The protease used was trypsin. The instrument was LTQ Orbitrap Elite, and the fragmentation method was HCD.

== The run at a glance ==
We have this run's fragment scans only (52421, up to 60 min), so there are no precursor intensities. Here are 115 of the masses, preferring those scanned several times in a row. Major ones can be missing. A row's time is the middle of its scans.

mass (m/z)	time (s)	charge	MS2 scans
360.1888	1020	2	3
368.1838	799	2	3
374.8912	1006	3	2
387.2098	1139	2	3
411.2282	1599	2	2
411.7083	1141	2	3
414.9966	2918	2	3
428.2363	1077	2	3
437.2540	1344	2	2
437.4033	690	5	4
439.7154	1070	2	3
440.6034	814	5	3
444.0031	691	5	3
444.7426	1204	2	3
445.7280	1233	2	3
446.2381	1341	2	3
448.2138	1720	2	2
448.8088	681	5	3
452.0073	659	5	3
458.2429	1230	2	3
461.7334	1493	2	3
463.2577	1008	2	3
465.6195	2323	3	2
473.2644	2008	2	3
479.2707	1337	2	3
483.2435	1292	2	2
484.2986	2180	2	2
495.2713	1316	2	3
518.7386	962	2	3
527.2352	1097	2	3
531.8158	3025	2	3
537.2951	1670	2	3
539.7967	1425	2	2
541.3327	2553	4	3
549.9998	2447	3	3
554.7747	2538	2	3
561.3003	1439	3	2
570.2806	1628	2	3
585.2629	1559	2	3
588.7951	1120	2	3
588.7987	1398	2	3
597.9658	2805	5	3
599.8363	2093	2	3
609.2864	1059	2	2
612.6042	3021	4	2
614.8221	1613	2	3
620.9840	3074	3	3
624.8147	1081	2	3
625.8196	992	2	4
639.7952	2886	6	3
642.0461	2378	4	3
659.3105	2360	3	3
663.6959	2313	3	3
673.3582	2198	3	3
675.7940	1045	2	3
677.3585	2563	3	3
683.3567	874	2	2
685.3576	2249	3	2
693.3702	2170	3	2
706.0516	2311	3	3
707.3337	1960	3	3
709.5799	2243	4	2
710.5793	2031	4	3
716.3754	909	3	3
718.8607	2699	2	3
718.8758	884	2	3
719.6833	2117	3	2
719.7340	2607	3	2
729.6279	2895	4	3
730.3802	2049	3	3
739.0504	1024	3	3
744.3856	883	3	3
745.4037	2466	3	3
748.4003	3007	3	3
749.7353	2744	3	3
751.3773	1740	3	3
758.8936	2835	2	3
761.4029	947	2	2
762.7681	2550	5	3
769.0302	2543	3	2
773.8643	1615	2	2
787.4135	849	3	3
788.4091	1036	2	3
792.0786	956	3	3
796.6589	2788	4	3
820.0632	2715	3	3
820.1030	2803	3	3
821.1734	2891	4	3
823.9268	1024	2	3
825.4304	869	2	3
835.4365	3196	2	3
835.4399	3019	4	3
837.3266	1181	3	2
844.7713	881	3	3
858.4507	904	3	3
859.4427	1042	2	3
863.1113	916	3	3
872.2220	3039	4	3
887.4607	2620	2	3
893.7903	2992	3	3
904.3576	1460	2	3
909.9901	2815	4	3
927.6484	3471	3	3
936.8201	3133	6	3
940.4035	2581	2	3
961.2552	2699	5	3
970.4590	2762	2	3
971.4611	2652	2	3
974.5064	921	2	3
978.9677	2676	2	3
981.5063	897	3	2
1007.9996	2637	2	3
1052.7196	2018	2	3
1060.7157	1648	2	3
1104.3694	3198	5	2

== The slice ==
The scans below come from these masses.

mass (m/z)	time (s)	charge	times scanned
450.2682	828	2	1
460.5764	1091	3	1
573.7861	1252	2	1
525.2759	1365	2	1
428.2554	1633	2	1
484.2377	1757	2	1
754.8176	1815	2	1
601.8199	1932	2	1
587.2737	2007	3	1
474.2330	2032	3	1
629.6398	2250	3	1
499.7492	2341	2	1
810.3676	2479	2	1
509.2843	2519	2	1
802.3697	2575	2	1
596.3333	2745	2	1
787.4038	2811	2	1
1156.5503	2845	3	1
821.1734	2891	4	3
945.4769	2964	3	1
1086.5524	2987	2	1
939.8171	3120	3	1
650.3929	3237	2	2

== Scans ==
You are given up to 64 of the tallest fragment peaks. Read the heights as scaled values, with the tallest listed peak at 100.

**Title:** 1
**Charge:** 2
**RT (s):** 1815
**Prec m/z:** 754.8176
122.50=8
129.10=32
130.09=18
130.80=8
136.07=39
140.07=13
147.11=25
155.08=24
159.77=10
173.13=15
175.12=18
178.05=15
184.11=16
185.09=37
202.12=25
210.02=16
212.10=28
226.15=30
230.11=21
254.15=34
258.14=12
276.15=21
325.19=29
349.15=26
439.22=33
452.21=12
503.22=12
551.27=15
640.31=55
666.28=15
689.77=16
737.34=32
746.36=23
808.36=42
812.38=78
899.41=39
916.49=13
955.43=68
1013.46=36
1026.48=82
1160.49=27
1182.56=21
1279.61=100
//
Candidates:
#1 YGQM[+15.9949]NSPFEYEK [99%]
Marked peaks:
- 129.10: y1-H2O
- 130.09: y1-NH3
- 136.07: immonium Y
- 147.11: y1
- 258.14: y2-H2O
- 276.15: y2
- 349.15: b3
- 439.22: y3
- 812.38: y6
- 899.41: y7
- 1013.46: y8
- 1160.49: y9

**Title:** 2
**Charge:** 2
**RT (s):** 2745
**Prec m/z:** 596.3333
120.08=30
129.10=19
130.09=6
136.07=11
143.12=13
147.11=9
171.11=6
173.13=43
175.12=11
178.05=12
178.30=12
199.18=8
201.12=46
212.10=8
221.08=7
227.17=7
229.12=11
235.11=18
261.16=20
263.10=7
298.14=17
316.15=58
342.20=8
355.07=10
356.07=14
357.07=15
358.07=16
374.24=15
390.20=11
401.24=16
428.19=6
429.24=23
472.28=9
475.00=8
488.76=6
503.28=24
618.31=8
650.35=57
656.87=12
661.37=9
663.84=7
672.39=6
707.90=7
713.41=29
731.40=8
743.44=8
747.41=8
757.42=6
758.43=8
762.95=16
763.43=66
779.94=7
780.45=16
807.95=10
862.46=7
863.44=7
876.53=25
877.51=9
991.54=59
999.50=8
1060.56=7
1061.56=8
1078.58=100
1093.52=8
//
Candidates:
#1 ISDLLFELNK [99%]
Marked peaks:
- 120.08: immonium F
- 129.10: y1-H2O
- 130.09: y1-NH3
- 147.11: y1
- 173.13: a2
- 199.18: int(LL-CO)
- 201.12: b2
- 227.17: int(LL)
- 229.12: int(DL)
- 261.16: y2
- 298.14: b3-H2O
- 316.15: b3
- 342.20: int(DLL)
- 374.24: y3
- 390.20: int(LFE)
- 401.24: a4
- 429.24: b4
- 503.28: y4
- 650.35: y5
- 763.43: y6
- 876.53: y7
- 991.54: y8
- 1060.56: y9-H2O
- 1061.56: y9-NH3
- 1078.58: y9

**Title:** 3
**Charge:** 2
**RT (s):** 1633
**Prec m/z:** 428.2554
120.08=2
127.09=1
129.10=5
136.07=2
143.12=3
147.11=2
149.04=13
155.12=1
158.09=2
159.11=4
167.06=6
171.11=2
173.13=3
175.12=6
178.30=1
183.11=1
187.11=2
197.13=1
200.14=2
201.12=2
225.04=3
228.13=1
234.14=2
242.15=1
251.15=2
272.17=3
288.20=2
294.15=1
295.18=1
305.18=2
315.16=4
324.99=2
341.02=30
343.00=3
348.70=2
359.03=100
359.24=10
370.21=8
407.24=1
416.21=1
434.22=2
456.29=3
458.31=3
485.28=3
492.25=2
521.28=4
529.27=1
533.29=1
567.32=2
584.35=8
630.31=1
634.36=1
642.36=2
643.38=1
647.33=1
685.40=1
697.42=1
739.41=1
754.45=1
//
Candidates:
#1 TGIQALPR [90%]
Marked peaks:
- 158.09: y1-NH3
- 175.12: y1
- 272.17: y2
- 456.29: y4
- 567.32: b6-NH3
- 584.35: b6
- 697.42: y6
- 754.45: y7

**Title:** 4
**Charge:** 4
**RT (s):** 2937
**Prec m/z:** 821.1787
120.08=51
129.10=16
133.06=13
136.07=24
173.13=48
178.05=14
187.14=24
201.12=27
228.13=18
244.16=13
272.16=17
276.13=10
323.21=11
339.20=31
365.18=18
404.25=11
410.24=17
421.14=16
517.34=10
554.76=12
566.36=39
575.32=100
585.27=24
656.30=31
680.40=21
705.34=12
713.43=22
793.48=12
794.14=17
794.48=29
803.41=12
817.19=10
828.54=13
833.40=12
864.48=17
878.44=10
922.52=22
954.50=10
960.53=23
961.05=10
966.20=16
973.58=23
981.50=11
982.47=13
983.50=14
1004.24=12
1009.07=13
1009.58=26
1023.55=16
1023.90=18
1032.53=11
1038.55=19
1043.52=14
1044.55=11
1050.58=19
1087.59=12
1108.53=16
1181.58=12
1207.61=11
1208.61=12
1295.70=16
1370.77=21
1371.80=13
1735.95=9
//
Candidates:
#1 LQHYYQFQVVLKPNPDNFQELYLGSLK [90%]
Marked peaks:
- 120.08: immonium F
- 129.10: y1-H2O
- 136.07: immonium Y
- 404.25: y4
- 517.34: y5
- 554.76: b8²⁺
- 680.40: y6
- 705.34: b5
- 793.48: y7
- 833.40: b6
- 922.52: y8
- 1050.58: y9
- 1087.59: y19²⁺
- 1108.53: b8
- 1207.61: b9
- 1208.61: b9 isotope

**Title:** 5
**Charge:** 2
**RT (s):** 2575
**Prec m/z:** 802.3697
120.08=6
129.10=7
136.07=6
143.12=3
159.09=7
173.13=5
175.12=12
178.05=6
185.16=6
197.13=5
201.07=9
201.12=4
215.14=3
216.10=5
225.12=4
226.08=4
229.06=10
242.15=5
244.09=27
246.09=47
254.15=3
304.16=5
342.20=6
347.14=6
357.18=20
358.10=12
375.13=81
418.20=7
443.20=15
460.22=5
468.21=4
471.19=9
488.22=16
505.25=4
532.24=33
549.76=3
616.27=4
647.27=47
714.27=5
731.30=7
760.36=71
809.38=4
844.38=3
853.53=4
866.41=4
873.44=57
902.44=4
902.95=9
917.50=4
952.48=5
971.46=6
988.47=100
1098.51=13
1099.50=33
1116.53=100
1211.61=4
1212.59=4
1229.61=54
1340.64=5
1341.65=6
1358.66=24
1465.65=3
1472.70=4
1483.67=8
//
Candidates:
#1 MNELQDLLDNNER [99%]
Marked peaks:
- 175.12: y1
- 216.10: int(NE-CO)
- 226.08: int(NE-H2O)
- 229.06: b2-NH3
- 242.15: int(LQ)
- 244.09: int(NE)
- 246.09: b2
- 304.16: y2
- 342.20: int(DLL)
- 347.14: a3
- 357.18: int(NEL)
- 358.10: b3-NH3
- 375.13: b3
- 418.20: y3
- 471.19: b4-NH3
- 488.22: b4
- 532.24: y4
- 549.76: y9-H2O²⁺
- 616.27: b5
- 647.27: y5
- 714.27: b6-NH3
- 731.30: b6
- 760.36: y6
- 844.38: b7
- 873.44: y7
- 988.47: y8
- 1098.51: y9-H2O
- 1099.50: y9-NH3
- 1116.53: y9
- 1211.61: y10-H2O
- 1212.59: y10-NH3
- 1229.61: y10
- 1340.64: y11-H2O
- 1341.65: y11-H2O isotope
- 1358.66: y11
- 1472.70: y12

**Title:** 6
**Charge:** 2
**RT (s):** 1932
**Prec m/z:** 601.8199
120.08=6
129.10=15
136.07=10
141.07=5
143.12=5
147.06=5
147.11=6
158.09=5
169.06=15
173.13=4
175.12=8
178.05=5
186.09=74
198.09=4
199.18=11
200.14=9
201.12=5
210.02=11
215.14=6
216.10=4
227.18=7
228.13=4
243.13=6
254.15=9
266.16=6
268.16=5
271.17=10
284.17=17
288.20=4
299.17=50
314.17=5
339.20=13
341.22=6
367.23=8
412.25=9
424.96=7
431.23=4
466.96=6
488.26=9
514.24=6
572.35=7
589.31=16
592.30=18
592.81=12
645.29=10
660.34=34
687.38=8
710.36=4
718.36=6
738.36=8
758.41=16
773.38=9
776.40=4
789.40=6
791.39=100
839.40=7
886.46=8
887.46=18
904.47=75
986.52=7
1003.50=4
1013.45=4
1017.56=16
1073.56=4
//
Candidates:
#1 ANIIMATGFHK [99%]
Marked peaks:
- 120.08: immonium F
- 129.10: y1-H2O
- 147.11: y1
- 158.09: a2
- 169.06: b2-NH3
- 186.09: b2
- 199.18: int(II-CO)
- 200.14: int(NI-CO)
- 227.18: int(II)
- 228.13: int(NI)
- 266.16: y2-H2O
- 271.17: a3
- 284.17: y2
- 299.17: b3
- 341.22: int(NII)
- 412.25: b4
- 488.26: y4
- 589.31: y5
- 592.81: precursor-H2O²⁺
- 660.34: y6
- 773.38: y7-H2O
- 791.39: y7
- 886.46: y8-H2O
- 904.47: y8
- 1017.56: y9

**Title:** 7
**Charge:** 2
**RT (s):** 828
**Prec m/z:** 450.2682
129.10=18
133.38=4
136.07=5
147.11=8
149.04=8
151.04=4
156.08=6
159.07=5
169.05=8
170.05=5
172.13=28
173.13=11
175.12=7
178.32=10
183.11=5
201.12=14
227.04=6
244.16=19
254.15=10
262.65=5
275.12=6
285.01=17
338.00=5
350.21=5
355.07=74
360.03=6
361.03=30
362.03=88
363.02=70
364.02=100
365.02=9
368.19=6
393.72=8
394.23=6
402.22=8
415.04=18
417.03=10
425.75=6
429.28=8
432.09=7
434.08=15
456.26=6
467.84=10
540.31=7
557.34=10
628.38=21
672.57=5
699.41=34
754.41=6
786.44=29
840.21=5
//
Candidates:
#1 LSAAQGKPK [99%]
Marked peaks:
- 129.10: y1-H2O
- 147.11: y1
- 173.13: a2
- 183.11: b2-H2O
- 201.12: b2
- 244.16: y2
- 254.15: b3-H2O
- 350.21: y7²⁺
- 393.72: y8²⁺
- 429.28: y4
- 540.31: y5-NH3
- 557.34: y5
- 628.38: y6
- 699.41: y7
- 786.44: y8

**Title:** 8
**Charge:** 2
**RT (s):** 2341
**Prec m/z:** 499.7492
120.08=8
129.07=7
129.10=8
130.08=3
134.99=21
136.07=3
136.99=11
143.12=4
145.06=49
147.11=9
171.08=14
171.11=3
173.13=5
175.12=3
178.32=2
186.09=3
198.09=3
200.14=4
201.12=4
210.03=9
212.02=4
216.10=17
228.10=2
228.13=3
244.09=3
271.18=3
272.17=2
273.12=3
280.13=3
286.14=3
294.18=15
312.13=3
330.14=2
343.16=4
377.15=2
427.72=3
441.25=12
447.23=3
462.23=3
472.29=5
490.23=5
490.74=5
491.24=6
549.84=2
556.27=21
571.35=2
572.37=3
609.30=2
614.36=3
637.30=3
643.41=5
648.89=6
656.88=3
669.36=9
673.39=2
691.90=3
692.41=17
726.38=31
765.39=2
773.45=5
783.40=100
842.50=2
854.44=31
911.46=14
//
Candidates:
#1 SGAGGIDFFK [99%]
Marked peaks:
- 120.08: immonium F
- 129.07: int(GA)
- 129.10: y1-H2O
- 130.08: y1-NH3
- 143.12: int(GI-CO)
- 145.06: b2
- 147.11: y1
- 171.11: int(GI)
- 186.09: int(GAG)
- 198.09: b3-H2O
- 216.10: b3
- 228.13: int(GGI)
- 273.12: b4
- 286.14: int(GID)
- 294.18: y2
- 312.13: b5-H2O
- 330.14: b5
- 343.16: int(GGID)
- 427.72: y8²⁺
- 441.25: y3
- 447.23: y9-H2O²⁺
- 490.74: precursor-H2O²⁺
- 491.24: precursor-NH3²⁺
- 556.27: y4
- 669.36: y5
- 726.38: y6
- 765.39: y7-H2O
- 783.40: y7
- 854.44: y8
- 911.46: y9

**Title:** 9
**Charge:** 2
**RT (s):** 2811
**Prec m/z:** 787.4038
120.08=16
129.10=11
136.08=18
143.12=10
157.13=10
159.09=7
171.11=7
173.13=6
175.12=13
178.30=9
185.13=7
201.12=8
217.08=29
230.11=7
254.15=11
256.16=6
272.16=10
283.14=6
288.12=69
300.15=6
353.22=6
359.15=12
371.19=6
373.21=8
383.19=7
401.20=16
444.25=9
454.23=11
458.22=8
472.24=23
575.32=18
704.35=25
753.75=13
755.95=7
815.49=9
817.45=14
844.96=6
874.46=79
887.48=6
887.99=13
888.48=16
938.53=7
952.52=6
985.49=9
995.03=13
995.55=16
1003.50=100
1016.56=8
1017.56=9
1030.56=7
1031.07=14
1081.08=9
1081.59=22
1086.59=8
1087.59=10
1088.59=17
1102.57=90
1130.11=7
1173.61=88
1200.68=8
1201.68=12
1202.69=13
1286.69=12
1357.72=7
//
Candidates:
#1 TDALAVEGLESALER [99%]
Marked peaks:
- 143.12: int(AV-CO)
- 157.13: int(AL-CO)
- 171.11: int(AV)
- 175.12: y1
- 185.13: int(AL)
- 217.08: b2
- 254.15: int(SAL-H2O)
- 256.16: int(ALA)
- 272.16: int(SAL)
- 288.12: b3
- 300.15: int(DAL)
- 371.19: int(DALA)
- 373.21: a4
- 383.19: b4-H2O
- 401.20: b4
- 454.23: b5-H2O
- 472.24: b5
- 575.32: y5
- 704.35: y6
- 817.45: y7
- 874.46: y8
- 985.49: y9-H2O
- 1003.50: y9
- 1102.57: y10
- 1173.61: y11
- 1286.69: y12
- 1357.72: y13

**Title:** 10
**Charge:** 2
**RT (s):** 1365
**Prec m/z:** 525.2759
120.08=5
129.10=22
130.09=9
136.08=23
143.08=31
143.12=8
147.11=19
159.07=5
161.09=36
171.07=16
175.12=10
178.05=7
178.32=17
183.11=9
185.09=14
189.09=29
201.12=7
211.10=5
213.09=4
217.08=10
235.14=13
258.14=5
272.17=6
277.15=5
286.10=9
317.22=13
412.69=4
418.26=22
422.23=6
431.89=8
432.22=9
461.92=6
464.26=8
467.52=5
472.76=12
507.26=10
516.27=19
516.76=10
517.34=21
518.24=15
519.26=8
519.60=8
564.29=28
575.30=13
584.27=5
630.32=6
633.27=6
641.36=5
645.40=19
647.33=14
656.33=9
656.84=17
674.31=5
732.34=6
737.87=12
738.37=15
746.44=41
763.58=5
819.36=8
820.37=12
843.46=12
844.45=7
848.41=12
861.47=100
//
Candidates:
#1 TSDTQIKEK [90%]
Marked peaks:
- 129.10: y1-H2O
- 130.09: y1-NH3
- 147.11: y1
- 161.09: a2
- 171.07: b2-H2O
- 189.09: b2
- 217.08: int(DT)
- 258.14: y2-H2O
- 286.10: b3-H2O
- 422.23: y7-H2O²⁺
- 516.27: precursor-H2O²⁺
- 516.76: precursor-NH3²⁺
- 517.34: y4
- 645.40: y5
- 746.44: y6
- 843.46: y7-H2O
- 844.45: y7-NH3
- 861.47: y7

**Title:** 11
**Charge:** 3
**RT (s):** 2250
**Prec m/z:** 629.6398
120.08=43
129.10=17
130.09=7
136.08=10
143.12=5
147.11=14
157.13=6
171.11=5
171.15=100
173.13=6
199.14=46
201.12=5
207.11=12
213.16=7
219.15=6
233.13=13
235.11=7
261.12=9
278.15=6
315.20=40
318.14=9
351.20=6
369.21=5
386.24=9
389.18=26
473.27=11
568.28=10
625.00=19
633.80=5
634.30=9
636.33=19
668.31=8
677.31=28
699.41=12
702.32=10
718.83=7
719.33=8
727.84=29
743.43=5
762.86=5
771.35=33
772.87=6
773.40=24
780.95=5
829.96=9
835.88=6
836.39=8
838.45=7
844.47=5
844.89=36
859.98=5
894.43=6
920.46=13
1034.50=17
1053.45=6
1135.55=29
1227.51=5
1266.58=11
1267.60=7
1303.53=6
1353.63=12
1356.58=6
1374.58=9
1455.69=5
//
Candidates:
#1 VVFSTSMTNFHYSAPAK [99%]
Marked peaks:
- 120.08: immonium F
- 129.10: y1-H2O
- 130.09: y1-NH3
- 136.08: immonium Y
- 147.11: y1
- 171.15: a2
- 199.14: b2
- 201.12: y2-NH3
- 207.11: int(FS-CO)
- 235.11: int(FS)
- 315.20: y3
- 369.21: y4-NH3
- 386.24: y4
- 473.27: y5
- 568.28: y10²⁺
- 633.80: y11²⁺
- 636.33: y6
- 668.31: y12-H2O²⁺
- 677.31: y12²⁺
- 718.83: y13-H2O²⁺
- 719.33: y13-NH3²⁺
- 727.84: y13²⁺
- 762.86: y14-NH3²⁺
- 771.35: y14²⁺
- 773.40: y7
- 835.88: y15-H2O²⁺
- 836.39: y15-NH3²⁺
- 844.89: y15²⁺
- 894.43: y16²⁺
- 920.46: y8
- 1034.50: y9
- 1135.55: y10
- 1266.58: y11
- 1353.63: y12

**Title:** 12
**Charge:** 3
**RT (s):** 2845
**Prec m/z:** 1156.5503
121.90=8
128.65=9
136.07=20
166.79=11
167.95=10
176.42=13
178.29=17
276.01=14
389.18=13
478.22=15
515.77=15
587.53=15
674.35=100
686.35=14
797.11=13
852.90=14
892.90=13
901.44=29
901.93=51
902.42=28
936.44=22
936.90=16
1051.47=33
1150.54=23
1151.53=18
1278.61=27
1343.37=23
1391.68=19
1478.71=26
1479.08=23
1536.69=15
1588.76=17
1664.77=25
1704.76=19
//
Candidates:
#1 KDPQQIISQYGYDAGPPESLQVDFDPVSTDR with an M+2 precursor [85%]
#2 another sequence or form [15%]
Marked peaks:
- 136.07: immonium Y
- 478.22: y4
- 674.35: y6
- 852.90: y15²⁺
- 901.44: y16²⁺
- 901.93: y16²⁺ isotope
- 936.44: y8
- 1051.47: y9
- 1150.54: y10
- 1278.61: y11
- 1391.68: y12
- 1478.71: y13
- 1588.76: b29²⁺
- 1664.77: b15

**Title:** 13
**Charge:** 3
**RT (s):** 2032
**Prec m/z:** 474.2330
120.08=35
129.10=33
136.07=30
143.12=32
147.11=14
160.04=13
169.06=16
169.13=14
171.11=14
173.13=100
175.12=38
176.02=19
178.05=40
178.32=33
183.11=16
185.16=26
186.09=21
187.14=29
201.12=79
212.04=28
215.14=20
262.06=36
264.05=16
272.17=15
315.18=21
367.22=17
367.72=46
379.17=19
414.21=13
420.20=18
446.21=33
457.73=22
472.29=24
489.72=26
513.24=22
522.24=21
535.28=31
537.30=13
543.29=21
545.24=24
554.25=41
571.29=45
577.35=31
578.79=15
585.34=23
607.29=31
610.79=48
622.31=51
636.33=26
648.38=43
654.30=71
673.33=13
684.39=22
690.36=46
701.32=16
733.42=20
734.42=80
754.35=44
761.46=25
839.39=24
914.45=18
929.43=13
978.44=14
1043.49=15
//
Candidates:
#1 LSIESHFIDGM[+15.9949]R [99%]
Marked peaks:
- 120.08: immonium F
- 173.13: a2
- 175.12: y1
- 183.11: b2-H2O
- 201.12: b2
- 315.18: y3-CH4SO
- 379.17: y3
- 414.21: y7-CH4SO²⁺
- 446.21: y7²⁺
- 457.73: y8-CH4SO²⁺
- 489.72: y8²⁺
- 513.24: int(HFID)
- 522.24: y9-CH4SO²⁺
- 543.29: y5-CH4SO
- 545.24: y9-H2O²⁺
- 554.25: y9²⁺
- 578.79: y10-CH4SO²⁺
- 607.29: y5
- 610.79: y10²⁺
- 654.30: y11²⁺
- 690.36: y6-CH4SO
- 754.35: y6
- 914.45: y8-CH4SO
- 978.44: y8
- 1043.49: y9-CH4SO

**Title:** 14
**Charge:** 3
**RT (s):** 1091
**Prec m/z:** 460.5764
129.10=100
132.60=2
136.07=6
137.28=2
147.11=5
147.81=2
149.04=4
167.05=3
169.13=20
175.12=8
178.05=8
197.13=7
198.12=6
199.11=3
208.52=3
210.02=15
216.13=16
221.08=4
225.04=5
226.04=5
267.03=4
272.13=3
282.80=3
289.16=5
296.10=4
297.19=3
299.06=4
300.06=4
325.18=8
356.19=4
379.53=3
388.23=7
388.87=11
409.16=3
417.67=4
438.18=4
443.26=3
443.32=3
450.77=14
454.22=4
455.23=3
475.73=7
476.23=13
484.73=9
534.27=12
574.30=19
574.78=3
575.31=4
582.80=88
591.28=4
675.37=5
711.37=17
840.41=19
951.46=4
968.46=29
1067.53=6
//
Candidates:
#1 SKPVQEHWVNR [99%]
Marked peaks:
- 169.13: int(PV-CO)
- 175.12: y1
- 197.13: int(PV)
- 198.12: b2-H2O
- 199.11: b2-NH3
- 216.13: b2
- 272.13: y2-NH3
- 289.16: y2
- 325.18: int(PVQ)
- 356.19: y5²⁺
- 388.23: y3
- 388.87: y9³⁺
- 475.73: y7-H2O²⁺
- 476.23: y7-NH3²⁺
- 484.73: y7²⁺
- 534.27: y8²⁺
- 574.30: y4
- 582.80: y9²⁺
- 591.28: int(PVQEH)
- 711.37: y5
- 840.41: y6
- 951.46: y7-NH3
- 968.46: y7
- 1067.53: y8

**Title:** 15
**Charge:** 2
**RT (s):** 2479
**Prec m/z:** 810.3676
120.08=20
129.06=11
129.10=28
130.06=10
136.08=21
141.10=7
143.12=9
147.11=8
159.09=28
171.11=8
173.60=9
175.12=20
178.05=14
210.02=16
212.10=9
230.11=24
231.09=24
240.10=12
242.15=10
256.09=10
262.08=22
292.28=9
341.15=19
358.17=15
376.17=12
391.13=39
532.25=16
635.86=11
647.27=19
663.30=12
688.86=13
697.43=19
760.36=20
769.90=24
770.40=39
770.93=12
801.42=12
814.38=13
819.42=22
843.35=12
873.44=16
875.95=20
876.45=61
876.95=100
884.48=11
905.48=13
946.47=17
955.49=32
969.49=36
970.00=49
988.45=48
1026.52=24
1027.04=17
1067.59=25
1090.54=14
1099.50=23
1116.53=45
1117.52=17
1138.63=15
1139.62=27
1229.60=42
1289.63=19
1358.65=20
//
Relative to scan 5, the neutral mass is about 16.00 Da heavier. The peaks in common include scan 5's y4, y5, y6, y7, y8, y9, y10 and y11. Moved by the same mass: that scan's b2 to 262.08, b3 to 391.13.
Candidates:
#1 M[+15.9949]NELQDLLDNNER [99%]
Marked peaks:
- 175.12: y1
- 262.08: b2
- 391.13: b3
- 532.25: y4
- 647.27: y5
- 760.36: y6
- 843.35: b7-NH3
- 873.44: y7
- 988.45: y8
- 1099.50: y9-NH3
- 1116.53: y9
- 1229.60: y10
- 1358.65: y11

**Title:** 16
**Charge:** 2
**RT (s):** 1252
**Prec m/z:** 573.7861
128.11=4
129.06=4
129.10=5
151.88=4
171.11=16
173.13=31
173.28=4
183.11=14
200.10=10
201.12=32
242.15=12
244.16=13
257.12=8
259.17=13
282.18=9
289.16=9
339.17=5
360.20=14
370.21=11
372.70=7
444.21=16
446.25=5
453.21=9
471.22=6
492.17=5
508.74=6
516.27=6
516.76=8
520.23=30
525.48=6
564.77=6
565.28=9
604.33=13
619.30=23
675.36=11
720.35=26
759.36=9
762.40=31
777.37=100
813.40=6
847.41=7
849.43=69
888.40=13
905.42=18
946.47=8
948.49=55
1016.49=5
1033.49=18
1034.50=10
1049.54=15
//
Candidates:
#1 LGAQGTVC[+57.0215]AGGR [99%]
Marked peaks:
- 129.06: int(GA)
- 171.11: b2
- 173.13: int(TV-CO)
- 183.11: int(TV-H2O)
- 200.10: int(AQ)
- 201.12: int(TV)
- 242.15: b3
- 257.12: int(GAQ)
- 289.16: y3
- 360.20: y4
- 370.21: b4
- 444.21: y9-H2O²⁺
- 453.21: y9²⁺
- 508.74: y11-NH3²⁺
- 520.23: y5
- 564.77: precursor-H2O²⁺
- 565.28: precursor-NH3²⁺
- 619.30: y6
- 720.35: y7
- 759.36: y8-H2O
- 777.37: y8
- 888.40: y9-NH3
- 905.42: y9
- 1033.49: y11

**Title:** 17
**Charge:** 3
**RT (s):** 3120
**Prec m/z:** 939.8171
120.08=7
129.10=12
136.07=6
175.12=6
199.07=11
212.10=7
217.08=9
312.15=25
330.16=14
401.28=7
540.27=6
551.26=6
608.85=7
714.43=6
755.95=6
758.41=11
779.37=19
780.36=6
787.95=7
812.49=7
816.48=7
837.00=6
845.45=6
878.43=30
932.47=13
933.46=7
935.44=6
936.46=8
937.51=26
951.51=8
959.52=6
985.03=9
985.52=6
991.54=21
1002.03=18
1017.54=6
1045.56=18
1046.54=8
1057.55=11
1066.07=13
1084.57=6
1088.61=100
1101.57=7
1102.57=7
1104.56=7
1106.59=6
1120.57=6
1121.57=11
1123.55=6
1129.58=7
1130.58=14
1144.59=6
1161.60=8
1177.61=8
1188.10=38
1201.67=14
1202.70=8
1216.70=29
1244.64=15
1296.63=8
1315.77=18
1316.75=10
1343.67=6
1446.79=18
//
Candidates:
#1 ESLLDEQEGADALMVKPAGAYLDIIR [99%]
Marked peaks:
- 136.07: immonium Y
- 175.12: y1
- 199.07: b2-H2O
- 217.08: b2
- 312.15: b3-H2O
- 330.16: b3
- 401.28: y3
- 540.27: b5-H2O
- 608.85: y11²⁺
- 937.51: y18²⁺
- 1002.03: y19²⁺
- 1057.55: y20-NH3²⁺
- 1066.07: y20²⁺
- 1088.61: y10
- 1121.57: y21-H2O²⁺
- 1130.58: y21²⁺
- 1188.10: y22²⁺
- 1216.70: y11
- 1244.64: y23²⁺
- 1315.77: y12
- 1446.79: y13

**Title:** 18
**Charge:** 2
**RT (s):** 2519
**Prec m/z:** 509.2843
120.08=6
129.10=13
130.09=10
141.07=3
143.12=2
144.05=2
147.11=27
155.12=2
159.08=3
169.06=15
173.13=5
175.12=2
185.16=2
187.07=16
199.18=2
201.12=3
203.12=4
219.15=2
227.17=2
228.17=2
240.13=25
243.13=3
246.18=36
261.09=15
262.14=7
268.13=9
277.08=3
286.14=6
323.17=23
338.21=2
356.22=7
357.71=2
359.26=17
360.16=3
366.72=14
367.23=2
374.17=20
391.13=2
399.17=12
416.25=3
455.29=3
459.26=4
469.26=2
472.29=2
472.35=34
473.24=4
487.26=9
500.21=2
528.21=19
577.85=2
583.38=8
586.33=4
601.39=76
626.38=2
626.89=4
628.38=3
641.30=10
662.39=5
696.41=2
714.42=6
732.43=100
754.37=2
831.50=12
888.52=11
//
Candidates:
#1 EGVMELIVK [99%]
Marked peaks:
- 129.10: y1-H2O
- 130.09: y1-NH3
- 147.11: y1
- 159.08: a2
- 169.06: b2-H2O
- 187.07: b2
- 199.18: int(LI-CO)
- 227.17: int(LI)
- 228.17: y2-H2O
- 243.13: int(EL)
- 246.18: y2
- 261.09: int(ME)
- 268.13: b3-H2O
- 286.14: b3
- 338.21: int(ELI-H2O)
- 356.22: int(ELI)
- 357.71: y6-H2O²⁺
- 359.26: y3
- 360.16: int(VME)
- 366.72: y6²⁺
- 374.17: int(MEL)
- 399.17: b4-H2O
- 416.25: y7²⁺
- 455.29: int(ELIV)
- 472.35: y4
- 473.24: int(VMEL)
- 487.26: int(MELI)
- 528.21: b5-H2O
- 583.38: y5-H2O
- 601.39: y5
- 641.30: b6-H2O
- 714.42: y6-H2O
- 732.43: y6
- 754.37: b7-H2O
- 831.50: y7
- 888.52: y8

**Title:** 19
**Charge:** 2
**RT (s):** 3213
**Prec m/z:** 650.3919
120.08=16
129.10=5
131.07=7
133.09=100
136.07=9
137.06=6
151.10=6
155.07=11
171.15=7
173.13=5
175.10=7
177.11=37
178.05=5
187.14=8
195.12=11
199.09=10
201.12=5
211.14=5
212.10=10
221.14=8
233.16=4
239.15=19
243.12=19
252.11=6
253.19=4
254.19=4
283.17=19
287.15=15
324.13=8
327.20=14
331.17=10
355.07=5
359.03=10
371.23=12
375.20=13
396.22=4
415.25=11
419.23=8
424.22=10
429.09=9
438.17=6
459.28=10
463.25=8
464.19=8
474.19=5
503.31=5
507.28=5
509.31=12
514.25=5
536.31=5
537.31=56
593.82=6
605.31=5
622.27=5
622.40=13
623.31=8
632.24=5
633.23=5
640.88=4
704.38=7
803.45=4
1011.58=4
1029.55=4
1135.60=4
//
Candidates: no peptide assigned

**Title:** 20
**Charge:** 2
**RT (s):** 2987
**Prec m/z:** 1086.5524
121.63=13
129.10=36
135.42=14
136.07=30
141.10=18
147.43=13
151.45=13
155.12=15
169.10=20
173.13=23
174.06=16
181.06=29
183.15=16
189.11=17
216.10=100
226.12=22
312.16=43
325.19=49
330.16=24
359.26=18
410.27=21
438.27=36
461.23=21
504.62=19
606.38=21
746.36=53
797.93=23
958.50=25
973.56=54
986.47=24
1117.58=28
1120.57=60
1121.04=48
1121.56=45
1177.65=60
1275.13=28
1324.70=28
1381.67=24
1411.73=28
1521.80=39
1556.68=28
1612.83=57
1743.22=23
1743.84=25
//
Candidates:
#1 IDTVMSNSFGFGGTNATLVLK [90%]
Marked peaks:
- 129.10: y1-H2O
- 216.10: int(GGT)
- 312.16: b3-H2O
- 330.16: b3
- 359.26: y3
- 797.93: y16-H2O²⁺
- 973.56: y10
- 1177.65: y12
- 1411.73: y14
- 1612.83: y16

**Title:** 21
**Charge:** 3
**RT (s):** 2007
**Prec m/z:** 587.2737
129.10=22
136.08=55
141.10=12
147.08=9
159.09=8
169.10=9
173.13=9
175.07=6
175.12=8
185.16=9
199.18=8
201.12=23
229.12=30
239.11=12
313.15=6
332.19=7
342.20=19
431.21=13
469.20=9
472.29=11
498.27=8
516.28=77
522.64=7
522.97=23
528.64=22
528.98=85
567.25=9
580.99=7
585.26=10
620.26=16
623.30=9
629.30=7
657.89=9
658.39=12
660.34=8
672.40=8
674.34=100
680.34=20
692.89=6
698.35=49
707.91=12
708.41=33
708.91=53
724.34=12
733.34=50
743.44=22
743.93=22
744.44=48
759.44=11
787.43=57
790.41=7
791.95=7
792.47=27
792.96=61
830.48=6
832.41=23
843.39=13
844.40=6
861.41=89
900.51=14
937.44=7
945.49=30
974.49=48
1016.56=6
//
Candidates:
#1 THNFHWNVTGPM[+15.9949]FR [90%]
Marked peaks:
- 159.09: immonium W
- 175.12: y1
- 239.11: b2
- 469.20: b7²⁺
- 620.26: b5-NH3
- 623.30: y5
- 660.34: y6-CH4SO
- 724.34: y6
- 937.44: y8

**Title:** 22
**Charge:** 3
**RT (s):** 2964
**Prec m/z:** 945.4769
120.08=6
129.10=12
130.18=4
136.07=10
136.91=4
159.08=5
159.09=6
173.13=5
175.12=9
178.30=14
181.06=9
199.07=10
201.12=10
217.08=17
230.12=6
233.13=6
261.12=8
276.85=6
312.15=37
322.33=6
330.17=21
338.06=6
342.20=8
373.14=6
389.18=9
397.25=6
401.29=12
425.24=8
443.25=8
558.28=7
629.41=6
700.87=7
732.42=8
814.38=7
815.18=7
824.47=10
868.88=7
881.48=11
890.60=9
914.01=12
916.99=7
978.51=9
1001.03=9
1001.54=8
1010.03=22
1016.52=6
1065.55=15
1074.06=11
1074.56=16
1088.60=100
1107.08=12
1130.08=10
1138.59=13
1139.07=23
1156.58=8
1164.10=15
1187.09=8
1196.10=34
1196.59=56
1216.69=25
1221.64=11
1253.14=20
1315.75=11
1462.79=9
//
Candidates:
#1 ESLLDEQEGADALM[+15.9949]VKPAGAYLDIIR with an M+1 precursor [55%]
#2 ESLLDEQ[+0.9840]EGADALM[+15.9949]VKPAGAYLDIIR [30%]
Either deamidation, or the instrument picked a heavier isotope.
Marked peaks for the first candidate:
- 136.07: immonium Y
- 173.13: int(SL-CO)
- 175.12: y1
- 199.07: b2-H2O
- 201.12: int(SL)
- 217.08: b2
- 261.12: int(LM[+15.9949])
- 312.15: b3-H2O
- 330.17: b3
- 342.20: int(LLD)
- 373.14: int(DEQ)
- 401.29: y3
- 425.24: b4-H2O
- 443.25: b4
- 558.28: b5
- 629.41: y5
- 881.48: y16²⁺
- 916.99: y17²⁺
- 1001.03: y19-H2O²⁺
- 1010.03: y19²⁺
- 1065.55: y20-NH3²⁺
- 1074.06: y20²⁺
- 1074.56: y20²⁺ isotope
- 1088.60: y10
- 1130.08: y21-NH3²⁺
- 1138.59: y21²⁺
- 1164.10: y22-CH4SO²⁺
- 1187.09: y22-H2O²⁺
- 1196.10: y22²⁺
- 1196.59: y22²⁺ isotope
- 1216.69: y11
- 1315.75: y12
- 1462.79: y13

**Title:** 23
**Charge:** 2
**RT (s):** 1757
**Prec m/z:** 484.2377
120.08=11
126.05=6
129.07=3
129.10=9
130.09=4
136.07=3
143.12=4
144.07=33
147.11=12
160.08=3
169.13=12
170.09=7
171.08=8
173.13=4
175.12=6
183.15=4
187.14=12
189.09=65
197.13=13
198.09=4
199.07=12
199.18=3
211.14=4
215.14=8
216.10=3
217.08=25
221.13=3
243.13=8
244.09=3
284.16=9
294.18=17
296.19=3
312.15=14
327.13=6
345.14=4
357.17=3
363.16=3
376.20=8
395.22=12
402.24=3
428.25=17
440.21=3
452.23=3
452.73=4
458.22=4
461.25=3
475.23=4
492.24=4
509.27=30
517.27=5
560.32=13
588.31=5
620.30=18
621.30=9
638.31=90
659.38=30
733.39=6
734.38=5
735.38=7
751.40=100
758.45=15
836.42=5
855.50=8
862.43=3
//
Candidates:
#1 DTLENTFK [99%]
Marked peaks:
- 120.08: immonium F
- 129.10: y1-H2O
- 130.09: y1-NH3
- 147.11: y1
- 187.14: int(TL-CO)
- 189.09: a2
- 197.13: int(TL-H2O)
- 198.09: int(NT-H2O)
- 199.07: b2-H2O
- 215.14: int(TL)
- 216.10: int(NT)
- 217.08: b2
- 243.13: int(LE)
- 244.09: int(EN)
- 294.18: y2
- 312.15: b3-H2O
- 327.13: int(ENT-H2O)
- 345.14: int(ENT)
- 357.17: int(LEN)
- 363.16: int(NTF)
- 376.20: y6²⁺
- 395.22: y3
- 475.23: precursor-H2O²⁺
- 492.24: y4-NH3
- 509.27: y4
- 620.30: y5-H2O
- 638.31: y5
- 733.39: y6-H2O
- 751.40: y6

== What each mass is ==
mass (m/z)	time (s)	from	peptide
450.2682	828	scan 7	LSAAQGKPK
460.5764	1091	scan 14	SKPVQEHWVNR
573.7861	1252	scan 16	LGAQGTVC[+57.0215]AGGR
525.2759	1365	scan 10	TSDTQIKEK
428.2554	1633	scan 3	TGIQALPR
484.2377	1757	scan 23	DTLENTFK
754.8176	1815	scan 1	YGQM[+15.9949]NSPFEYEK
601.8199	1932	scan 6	ANIIMATGFHK
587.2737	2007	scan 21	THNFHWNVTGPM[+15.9949]FR
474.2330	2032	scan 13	LSIESHFIDGM[+15.9949]R
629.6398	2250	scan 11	VVFSTSMTNFHYSAPAK
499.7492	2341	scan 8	SGAGGIDFFK
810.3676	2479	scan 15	M[+15.9949]NELQDLLDNNER
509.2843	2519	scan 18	EGVMELIVK
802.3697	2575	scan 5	MNELQDLLDNNER
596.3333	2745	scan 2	ISDLLFELNK
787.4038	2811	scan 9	TDALAVEGLESALER
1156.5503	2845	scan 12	KDPQQIISQYGYDAGPPESLQVDFDPVSTDR with an M+2 precursor
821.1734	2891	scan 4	LQHYYQFQVVLKPNPDNFQELYLGSLK
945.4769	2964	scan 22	ESLLDEQEGADALM[+15.9949]VKPAGAYLDIIR with an M+1 precursor (uncertain)
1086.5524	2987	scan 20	IDTVMSNSFGFGGTNATLVLK
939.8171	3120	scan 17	ESLLDEQEGADALMVKPAGAYLDIIR
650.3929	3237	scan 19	unassigned